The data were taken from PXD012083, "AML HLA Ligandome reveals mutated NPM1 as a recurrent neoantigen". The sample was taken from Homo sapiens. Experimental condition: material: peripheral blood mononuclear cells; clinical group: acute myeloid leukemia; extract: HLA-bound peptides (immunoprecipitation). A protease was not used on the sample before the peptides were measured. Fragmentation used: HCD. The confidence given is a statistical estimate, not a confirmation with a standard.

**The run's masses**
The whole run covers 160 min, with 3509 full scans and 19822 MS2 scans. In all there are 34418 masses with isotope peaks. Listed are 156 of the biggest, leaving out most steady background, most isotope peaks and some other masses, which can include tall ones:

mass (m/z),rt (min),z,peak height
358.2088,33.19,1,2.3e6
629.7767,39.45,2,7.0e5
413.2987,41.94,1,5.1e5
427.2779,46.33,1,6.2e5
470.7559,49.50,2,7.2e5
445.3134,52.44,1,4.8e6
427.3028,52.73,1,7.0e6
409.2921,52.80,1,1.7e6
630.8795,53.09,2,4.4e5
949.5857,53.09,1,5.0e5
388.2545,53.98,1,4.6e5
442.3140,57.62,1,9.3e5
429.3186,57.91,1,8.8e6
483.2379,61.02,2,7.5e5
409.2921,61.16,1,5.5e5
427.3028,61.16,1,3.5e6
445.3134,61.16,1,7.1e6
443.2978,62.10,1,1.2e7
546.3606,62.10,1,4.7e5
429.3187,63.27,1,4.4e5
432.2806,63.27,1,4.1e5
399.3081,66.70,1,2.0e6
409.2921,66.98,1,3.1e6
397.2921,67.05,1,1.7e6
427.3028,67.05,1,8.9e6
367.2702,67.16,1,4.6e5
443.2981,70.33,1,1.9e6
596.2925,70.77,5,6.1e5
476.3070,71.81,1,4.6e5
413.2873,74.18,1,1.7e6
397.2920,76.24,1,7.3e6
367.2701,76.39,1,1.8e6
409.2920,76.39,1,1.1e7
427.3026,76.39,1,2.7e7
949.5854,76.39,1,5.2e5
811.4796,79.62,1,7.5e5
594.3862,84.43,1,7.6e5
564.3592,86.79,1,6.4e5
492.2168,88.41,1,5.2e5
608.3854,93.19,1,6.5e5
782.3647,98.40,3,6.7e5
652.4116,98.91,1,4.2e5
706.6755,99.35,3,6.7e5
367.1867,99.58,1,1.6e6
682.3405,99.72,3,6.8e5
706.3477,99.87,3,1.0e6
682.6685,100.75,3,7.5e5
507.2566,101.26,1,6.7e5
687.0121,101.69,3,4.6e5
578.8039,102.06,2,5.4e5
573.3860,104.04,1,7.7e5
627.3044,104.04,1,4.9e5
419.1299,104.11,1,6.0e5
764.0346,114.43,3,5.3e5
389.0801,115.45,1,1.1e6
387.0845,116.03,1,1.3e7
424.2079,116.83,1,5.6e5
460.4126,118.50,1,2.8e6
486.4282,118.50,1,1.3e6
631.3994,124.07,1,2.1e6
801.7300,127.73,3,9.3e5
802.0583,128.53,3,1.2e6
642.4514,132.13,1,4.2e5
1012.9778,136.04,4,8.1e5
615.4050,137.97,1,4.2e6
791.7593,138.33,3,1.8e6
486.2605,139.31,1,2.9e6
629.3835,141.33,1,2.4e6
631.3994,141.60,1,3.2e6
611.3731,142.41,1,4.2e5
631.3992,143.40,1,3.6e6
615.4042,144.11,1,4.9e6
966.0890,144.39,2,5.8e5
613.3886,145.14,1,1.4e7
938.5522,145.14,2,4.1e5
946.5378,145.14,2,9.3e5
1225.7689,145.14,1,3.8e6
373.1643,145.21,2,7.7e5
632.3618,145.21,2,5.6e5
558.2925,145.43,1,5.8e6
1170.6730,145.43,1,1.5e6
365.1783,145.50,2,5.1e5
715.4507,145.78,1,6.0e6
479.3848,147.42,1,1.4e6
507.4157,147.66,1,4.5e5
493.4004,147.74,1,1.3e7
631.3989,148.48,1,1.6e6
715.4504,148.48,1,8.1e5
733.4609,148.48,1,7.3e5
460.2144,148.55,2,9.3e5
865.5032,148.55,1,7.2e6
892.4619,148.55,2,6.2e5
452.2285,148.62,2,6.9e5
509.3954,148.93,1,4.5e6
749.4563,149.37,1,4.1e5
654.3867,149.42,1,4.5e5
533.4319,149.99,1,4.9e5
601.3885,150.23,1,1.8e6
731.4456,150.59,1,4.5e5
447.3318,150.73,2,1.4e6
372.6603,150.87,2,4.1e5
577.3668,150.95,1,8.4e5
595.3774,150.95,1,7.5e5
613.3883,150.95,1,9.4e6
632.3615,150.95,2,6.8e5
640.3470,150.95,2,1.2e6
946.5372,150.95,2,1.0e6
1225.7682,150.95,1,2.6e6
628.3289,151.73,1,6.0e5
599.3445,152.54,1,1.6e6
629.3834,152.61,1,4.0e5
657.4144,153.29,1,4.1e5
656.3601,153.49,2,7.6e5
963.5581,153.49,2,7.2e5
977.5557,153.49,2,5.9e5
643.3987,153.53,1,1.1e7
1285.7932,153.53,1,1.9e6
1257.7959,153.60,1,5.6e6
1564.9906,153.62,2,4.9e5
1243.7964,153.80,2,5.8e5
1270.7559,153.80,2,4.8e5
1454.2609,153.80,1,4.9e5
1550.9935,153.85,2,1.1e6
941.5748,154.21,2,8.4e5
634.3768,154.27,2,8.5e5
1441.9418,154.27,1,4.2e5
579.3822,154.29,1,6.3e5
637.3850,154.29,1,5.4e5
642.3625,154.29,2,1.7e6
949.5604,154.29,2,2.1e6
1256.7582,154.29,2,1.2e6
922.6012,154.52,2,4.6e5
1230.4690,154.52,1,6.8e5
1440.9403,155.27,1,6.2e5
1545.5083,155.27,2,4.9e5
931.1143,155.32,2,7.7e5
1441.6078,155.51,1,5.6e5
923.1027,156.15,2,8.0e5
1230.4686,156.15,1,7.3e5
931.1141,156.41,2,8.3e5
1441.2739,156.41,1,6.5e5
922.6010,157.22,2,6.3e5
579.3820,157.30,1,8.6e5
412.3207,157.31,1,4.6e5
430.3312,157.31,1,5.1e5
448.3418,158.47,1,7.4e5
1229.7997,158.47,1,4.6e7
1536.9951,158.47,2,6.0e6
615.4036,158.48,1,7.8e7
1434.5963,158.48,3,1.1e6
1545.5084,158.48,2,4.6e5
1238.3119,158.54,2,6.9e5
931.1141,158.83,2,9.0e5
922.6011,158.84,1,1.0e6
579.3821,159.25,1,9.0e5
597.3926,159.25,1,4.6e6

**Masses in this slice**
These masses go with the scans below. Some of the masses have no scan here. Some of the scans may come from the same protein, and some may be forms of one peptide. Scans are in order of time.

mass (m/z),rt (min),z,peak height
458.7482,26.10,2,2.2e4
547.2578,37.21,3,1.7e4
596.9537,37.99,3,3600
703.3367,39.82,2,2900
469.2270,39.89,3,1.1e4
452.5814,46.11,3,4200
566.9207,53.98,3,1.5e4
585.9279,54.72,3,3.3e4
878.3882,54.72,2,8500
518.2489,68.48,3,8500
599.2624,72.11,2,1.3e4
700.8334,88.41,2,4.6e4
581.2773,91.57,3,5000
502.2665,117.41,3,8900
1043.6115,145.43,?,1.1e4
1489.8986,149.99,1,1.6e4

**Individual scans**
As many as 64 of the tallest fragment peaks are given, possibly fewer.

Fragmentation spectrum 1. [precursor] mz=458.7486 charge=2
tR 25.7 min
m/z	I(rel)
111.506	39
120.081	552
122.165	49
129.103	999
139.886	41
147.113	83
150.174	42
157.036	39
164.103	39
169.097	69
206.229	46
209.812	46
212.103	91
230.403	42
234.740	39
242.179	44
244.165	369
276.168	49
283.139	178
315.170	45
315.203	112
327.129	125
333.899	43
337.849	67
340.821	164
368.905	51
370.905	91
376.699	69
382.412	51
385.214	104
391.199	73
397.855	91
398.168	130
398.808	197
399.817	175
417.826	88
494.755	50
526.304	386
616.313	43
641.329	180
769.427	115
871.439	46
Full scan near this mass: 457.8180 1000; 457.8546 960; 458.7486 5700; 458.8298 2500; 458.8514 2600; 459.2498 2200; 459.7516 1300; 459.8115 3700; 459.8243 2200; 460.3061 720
What it could be:
  FKDPNAPK | 95%
Fragment assignments:
* 120.081 = imm(F)
* 129.103 = y1-H2O+
* 147.113 = y1+
* 244.165 = y2+
* 276.168 = b2+
* 283.139 = int(PNA)
* 315.203 = y3+
* 327.129 = int(DPN)
* 376.699 = y7-NH3++
* 385.214 = y7++
* 391.199 = b3+
* 398.168 = int(DPNA)
* 526.304 = y5+
* 641.329 = y6+
* 769.427 = y7+

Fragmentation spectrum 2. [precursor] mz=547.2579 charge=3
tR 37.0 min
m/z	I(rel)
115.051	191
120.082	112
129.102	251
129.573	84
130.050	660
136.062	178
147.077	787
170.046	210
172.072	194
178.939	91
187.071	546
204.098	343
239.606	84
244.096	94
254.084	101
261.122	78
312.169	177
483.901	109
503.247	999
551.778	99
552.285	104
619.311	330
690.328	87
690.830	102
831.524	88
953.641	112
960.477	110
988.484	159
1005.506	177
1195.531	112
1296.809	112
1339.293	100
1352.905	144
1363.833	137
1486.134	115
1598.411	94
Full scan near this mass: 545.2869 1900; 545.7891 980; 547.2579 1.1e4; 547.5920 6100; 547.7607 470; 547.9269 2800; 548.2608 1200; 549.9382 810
What it could be:
  KGGNFGGRSSGPYGGGGQ | 90%
Fragment assignments:
* 115.051 = int(GG)
* 120.082 = imm(F)
* 130.050 = y1-NH3+
* 147.077 = y1+
* 172.072 = int(GN)
* 187.071 = y2-NH3+
* 204.098 = y2+
* 244.096 = y3-NH3+
* 261.122 = y3+
* 503.247 = b11++
* 551.778 = b12++
* 552.285 = b12++ iso1
* 690.328 = b15++
* 690.830 = b15++ iso1
* 1005.506 = b11+

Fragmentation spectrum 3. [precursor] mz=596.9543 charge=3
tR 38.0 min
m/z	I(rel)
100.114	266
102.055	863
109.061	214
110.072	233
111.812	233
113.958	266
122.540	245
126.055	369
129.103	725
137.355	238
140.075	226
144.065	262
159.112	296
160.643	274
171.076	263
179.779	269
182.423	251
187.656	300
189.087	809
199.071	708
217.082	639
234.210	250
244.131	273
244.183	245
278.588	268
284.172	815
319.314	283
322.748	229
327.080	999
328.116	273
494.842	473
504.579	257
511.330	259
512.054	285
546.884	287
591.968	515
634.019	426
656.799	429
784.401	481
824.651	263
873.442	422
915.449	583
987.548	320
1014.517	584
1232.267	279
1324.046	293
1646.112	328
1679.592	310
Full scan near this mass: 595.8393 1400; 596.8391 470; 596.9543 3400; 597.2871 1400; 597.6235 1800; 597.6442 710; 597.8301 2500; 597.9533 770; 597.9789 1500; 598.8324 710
What it could be:
  ESESVDKVMDQKEHK | 90%
Fragment assignments:
* 102.055 = a1+
* 110.072 = imm(H)
* 129.103 = y1-H2O+
* 189.087 = a2+
* 199.071 = b2-H2O+
* 217.082 = b2+
* 284.172 = y2+
* 328.116 = b3-H2O+
* 784.401 = y6+
* 915.449 = y7+
* 1014.517 = y8+

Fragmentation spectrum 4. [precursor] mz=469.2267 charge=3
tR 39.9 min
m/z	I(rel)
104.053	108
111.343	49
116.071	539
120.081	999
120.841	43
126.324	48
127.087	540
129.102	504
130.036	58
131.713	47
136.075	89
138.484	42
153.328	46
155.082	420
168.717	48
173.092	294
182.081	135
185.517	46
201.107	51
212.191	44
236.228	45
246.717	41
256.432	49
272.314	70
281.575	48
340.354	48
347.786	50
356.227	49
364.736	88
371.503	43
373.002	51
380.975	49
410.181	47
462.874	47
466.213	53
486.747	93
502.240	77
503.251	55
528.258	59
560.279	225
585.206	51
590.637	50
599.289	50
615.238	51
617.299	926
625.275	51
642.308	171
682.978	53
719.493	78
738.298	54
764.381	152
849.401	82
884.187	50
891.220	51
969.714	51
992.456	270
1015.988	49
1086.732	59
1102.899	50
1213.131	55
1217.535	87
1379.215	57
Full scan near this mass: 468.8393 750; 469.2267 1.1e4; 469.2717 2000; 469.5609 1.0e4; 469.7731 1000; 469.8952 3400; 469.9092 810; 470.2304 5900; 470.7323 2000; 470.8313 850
What it could be:
  GPMKGGNFGGRSSGP | 99%
Fragment assignments:
* 104.053 = imm(M)
* 116.071 = y1+
* 120.081 = imm(F)
* 127.087 = a2+
* 155.082 = b2+
* 173.092 = y2+
* 503.251 = y5+
* 528.258 = b6+
* 560.279 = y6+
* 599.289 = y7-H2O+
* 617.299 = y7+
* 625.275 = b7-NH3+
* 642.308 = b7+
* 764.381 = y8+
* 992.456 = y11+

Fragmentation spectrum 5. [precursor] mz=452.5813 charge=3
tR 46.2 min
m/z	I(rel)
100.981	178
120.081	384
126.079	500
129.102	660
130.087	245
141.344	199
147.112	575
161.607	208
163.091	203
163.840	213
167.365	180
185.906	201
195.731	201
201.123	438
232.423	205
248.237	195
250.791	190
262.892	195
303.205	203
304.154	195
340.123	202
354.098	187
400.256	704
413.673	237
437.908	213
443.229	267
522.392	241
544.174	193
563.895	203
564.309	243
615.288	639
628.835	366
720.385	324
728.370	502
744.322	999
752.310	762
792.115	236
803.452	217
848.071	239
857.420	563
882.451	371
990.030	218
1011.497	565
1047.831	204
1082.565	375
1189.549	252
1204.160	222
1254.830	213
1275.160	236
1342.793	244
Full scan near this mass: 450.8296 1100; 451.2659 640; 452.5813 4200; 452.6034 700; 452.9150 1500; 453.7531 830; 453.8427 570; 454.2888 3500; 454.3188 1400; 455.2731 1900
What it could be:
  VEGGRTQDLPGVK | 99%
Fragment assignments:
* 129.102 = y1-H2O+
* 130.087 = y1-NH3+
* 147.112 = y1+
* 201.123 = a2+
* 303.205 = y3+
* 400.256 = y4+
* 564.309 = y11++
* 628.835 = y12++
* 728.370 = b7+

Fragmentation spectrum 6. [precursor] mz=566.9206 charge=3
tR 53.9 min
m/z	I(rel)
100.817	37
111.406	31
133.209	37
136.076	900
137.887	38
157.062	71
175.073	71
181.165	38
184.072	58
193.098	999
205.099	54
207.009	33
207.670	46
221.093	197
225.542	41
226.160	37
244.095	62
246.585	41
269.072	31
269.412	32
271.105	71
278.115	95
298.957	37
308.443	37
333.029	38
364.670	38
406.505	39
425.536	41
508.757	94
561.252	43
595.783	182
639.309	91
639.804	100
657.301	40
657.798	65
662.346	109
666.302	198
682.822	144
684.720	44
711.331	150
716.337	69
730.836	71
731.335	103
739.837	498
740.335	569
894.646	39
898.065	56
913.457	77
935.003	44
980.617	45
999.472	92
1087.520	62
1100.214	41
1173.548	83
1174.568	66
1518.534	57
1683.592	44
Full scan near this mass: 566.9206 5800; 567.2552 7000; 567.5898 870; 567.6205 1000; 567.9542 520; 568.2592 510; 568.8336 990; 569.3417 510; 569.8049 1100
What it could be:
  GYGGSSSSSSYGSGRRF | 90%
Fragment assignments:
* 136.076 = imm(Y)
* 157.062 = int(SS-H2O)
* 175.073 = int(SS)
* 193.098 = a2+
* 221.093 = b2+
* 278.115 = b3+
* 508.757 = y9++
* 561.252 = precursor-NH3+++
* 595.783 = y11++
* 639.309 = y12++
* 662.346 = y6-NH3+
* 682.822 = y13++
* 711.331 = y14++
* 730.836 = y15-H2O++
* 731.335 = y15-NH3++
* 739.837 = y15++
* 740.335 = y15++ iso1
* 999.472 = y9-NH3+
* 1173.548 = y11-NH3+

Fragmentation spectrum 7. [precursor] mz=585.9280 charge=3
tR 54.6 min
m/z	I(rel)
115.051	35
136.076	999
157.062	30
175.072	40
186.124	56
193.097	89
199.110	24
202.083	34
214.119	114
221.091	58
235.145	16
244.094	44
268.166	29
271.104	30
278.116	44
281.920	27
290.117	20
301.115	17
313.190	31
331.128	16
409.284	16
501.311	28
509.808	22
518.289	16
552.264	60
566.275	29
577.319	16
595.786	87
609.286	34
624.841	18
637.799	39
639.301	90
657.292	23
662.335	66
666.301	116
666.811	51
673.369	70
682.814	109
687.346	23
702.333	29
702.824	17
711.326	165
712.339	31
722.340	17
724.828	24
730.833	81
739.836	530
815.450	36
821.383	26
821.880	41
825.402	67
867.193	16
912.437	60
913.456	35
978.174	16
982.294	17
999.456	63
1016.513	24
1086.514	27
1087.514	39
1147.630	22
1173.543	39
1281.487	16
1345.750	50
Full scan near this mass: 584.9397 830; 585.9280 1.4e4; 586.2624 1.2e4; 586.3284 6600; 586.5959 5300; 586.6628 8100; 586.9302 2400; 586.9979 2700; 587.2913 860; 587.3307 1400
Compared with scan 6, the neutral mass is about 57.02 Da heavier. Shared peaks include that scan's y11++, y12++, y13++, y14++ and y15++. Shifted by that mass: scan 6's b2+ to 278.116 (b3+ here).
What it could be:
  GGYGGSSSSSSYGSGRRF | 90%
Fragment assignments:
* 115.051 = b2+
* 136.076 = imm(Y)
* 157.062 = int(SS-H2O)
* 175.072 = int(SS)
* 193.097 = int(GY-CO)
* 202.083 = int(GGS)
* 221.091 = int(GY)
* 278.116 = b3+
* 518.289 = y4-NH3+
* 552.264 = y10++
* 595.786 = y11++
* 639.301 = y12++
* 662.335 = y6-NH3+
* 682.814 = y13++
* 702.824 = y14-NH3++
* 711.326 = y14++
* 730.833 = y15-H2O++
* 739.836 = y15++
* 825.402 = y7-NH3+
* 912.437 = y8-NH3+
* 999.456 = y9-NH3+
* 1086.514 = y10-NH3+
* 1173.543 = y11-NH3+

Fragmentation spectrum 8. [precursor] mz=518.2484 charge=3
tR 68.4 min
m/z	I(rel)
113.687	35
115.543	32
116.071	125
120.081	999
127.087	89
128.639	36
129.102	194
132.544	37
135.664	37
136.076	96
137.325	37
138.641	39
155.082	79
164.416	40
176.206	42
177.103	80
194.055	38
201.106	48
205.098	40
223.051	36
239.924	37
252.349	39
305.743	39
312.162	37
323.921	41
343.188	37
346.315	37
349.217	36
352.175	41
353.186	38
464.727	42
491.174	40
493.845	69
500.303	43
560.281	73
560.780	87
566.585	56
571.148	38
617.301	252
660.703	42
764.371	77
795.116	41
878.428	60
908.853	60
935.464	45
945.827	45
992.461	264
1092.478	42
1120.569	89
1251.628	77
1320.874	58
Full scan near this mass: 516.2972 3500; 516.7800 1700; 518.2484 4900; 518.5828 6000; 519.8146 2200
Against scan 4, this peptide measures about 147.07 Da heavier. Recurring here: that scan's y1+, y6+, y7+, y8+ and y11+.
What it could be:
  FGPMKGGNFGGRSSGP | 99%
Fragment assignments:
* 116.071 = y1+
* 120.081 = imm(F)
* 155.082 = y2-H2O+
* 177.103 = a2+
* 205.098 = b2+
* 560.281 = y6+
* 560.780 = y12++
* 617.301 = y7+
* 764.371 = y8+
* 992.461 = y11+

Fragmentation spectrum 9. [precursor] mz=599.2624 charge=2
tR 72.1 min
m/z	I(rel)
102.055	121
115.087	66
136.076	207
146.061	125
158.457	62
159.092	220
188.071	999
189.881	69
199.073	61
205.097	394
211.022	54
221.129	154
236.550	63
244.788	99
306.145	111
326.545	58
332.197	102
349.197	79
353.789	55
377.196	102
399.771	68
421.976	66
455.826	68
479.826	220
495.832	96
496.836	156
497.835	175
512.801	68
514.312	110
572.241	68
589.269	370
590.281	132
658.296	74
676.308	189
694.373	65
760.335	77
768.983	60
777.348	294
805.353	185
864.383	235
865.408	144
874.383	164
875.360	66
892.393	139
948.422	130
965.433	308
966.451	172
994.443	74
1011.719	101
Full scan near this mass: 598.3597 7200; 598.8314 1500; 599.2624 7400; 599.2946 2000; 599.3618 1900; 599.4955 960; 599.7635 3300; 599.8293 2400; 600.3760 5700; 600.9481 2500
What it could be:
  RGYPDSESTW | 99%
Fragment assignments:
* 102.055 = imm(E)
* 136.076 = imm(Y)
* 159.092 = imm(W)
* 205.097 = y1+
* 306.145 = y2+
* 349.197 = a3+
* 377.196 = b3+
* 572.241 = b5-NH3+
* 589.269 = b5+
* 658.296 = b6-H2O+
* 676.308 = b6+
* 805.353 = b7+
* 864.383 = a8+
* 874.383 = b8-H2O+
* 875.360 = b8-NH3+
* 892.393 = b8+

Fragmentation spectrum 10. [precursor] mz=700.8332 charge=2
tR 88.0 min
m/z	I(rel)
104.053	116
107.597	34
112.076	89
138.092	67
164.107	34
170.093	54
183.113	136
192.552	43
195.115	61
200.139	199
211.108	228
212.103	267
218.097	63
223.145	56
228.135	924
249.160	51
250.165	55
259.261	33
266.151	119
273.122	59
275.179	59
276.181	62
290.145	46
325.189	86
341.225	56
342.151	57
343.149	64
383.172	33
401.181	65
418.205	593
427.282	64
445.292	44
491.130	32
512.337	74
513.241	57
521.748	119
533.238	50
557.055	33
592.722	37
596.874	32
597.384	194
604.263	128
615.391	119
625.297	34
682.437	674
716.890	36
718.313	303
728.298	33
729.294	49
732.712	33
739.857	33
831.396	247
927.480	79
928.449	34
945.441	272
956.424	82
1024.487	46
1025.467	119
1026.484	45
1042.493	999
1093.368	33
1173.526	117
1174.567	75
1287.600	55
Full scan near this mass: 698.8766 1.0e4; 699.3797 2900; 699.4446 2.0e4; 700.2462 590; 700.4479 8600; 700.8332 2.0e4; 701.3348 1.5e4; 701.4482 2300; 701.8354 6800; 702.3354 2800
What it could be: unidentified

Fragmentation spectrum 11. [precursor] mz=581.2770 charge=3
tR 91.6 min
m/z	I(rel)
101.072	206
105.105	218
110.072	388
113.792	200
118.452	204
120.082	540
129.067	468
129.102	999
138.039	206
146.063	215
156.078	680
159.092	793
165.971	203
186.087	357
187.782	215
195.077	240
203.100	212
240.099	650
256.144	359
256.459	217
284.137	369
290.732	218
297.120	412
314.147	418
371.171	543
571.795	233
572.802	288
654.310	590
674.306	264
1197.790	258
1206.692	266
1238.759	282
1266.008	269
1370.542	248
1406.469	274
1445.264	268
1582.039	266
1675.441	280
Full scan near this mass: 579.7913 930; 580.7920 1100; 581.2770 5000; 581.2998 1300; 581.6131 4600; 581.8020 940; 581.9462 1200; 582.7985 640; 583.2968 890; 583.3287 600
What it could be:
  QQGQFWGQKPWSQH | 90%
Fragment assignments:
* 101.072 = a1+
* 110.072 = imm(H)
* 120.082 = imm(F)
* 156.078 = y1+
* 159.092 = imm(W)
* 186.087 = y3++
* 240.099 = b2-NH3+
* 284.137 = y2+
* 297.120 = b3-NH3+
* 314.147 = b3+
* 371.171 = y3+
* 654.310 = y5+

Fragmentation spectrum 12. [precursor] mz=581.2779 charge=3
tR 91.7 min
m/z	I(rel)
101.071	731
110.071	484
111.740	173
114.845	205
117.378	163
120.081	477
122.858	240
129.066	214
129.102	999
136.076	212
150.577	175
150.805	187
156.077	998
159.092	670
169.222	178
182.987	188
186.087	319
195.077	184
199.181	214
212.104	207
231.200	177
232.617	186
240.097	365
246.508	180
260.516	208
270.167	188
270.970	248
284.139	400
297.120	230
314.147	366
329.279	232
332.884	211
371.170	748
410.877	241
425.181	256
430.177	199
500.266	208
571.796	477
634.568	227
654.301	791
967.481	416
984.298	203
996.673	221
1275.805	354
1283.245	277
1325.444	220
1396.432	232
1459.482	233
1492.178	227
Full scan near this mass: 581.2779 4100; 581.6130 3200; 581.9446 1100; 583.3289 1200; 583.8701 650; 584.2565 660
The same precursor as scan 11 and at about the same time. Recurring here: that scan's b3+, y1+, y2+, y3+, y3++ and y5+.
What it could be:
  QQGQFWGQKPWSQH | 90%
Fragment assignments:
* 101.071 = a1+
* 110.071 = imm(H)
* 120.081 = imm(F)
* 156.077 = y1+
* 159.092 = imm(W)
* 186.087 = y3++
* 240.097 = b2-NH3+
* 284.139 = y2+
* 297.120 = b3-NH3+
* 314.147 = b3+
* 371.170 = y3+
* 425.181 = b4-NH3+
* 500.266 = int(WGQK)
* 654.301 = y5+
* 967.481 = y8+

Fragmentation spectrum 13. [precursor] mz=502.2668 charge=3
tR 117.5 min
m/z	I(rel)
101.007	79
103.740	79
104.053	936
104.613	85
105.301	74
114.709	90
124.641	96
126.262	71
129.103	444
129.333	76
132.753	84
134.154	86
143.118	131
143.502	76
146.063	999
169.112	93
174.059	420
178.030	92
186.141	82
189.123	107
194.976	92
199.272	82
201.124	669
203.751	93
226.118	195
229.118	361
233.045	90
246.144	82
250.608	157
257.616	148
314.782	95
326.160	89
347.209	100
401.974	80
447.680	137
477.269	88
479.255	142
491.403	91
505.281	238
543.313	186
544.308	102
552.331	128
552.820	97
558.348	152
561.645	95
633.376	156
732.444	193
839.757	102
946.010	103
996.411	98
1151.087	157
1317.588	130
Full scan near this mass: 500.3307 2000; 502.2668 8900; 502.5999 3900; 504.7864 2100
What it could be:
  [+42.0106]-MDLENKVKKMGLG | 99%
Fragment assignments:
* 104.053 = imm(M)
* 146.063 = a1+
* 174.059 = b1+
* 189.123 = y2+
* 246.144 = y3+
* 505.281 = y5+
* 543.313 = y10-H2O++
* 633.376 = y6+
* 732.444 = y7+

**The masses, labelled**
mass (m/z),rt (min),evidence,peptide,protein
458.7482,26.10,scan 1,FKDPNAPK,HMGB1 (or a close relative)
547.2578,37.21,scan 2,KGGNFGGRSSGPYGGGGQ,HNRNPA1 (or a close relative)
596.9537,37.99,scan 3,ESESVDKVMDQKEHK,HNRNPD
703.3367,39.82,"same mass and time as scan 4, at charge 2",GPMKGGNFGGRSSGP,HNRNPA1 (or a close relative)
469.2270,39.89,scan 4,GPMKGGNFGGRSSGP,HNRNPA1 (or a close relative)
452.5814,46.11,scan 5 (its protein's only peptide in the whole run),VEGGRTQDLPGVK,MRPS12 (rests on one peptide)
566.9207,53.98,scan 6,GYGGSSSSSSYGSGRRF,HNRNPA1 (or a close relative)
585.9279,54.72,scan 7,GGYGGSSSSSSYGSGRRF,HNRNPA1 (or a close relative)
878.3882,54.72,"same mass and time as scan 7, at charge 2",GGYGGSSSSSSYGSGRRF,HNRNPA1 (or a close relative)
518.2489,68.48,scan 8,FGPMKGGNFGGRSSGP,HNRNPA1 (or a close relative)
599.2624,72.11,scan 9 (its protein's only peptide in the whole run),RGYPDSESTW,SUV39H1 (rests on one peptide)
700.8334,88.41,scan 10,unknown,-
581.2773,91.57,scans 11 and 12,QQGQFWGQKPWSQH,HNRNPU
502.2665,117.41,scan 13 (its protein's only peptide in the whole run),[+42.0106]-MDLENKVKKMGLG,TES (rests on one peptide)
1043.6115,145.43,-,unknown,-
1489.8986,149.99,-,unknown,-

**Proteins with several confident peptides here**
- Scans 2, 4, 6, 7 and 8: 5 peptides of Heterogeneous nuclear ribonucleoprotein A1 (HNRNPA1, P09651). These scans cover residues 325-346 and 355-372 of its 372 residues. Each could also come from a close relative.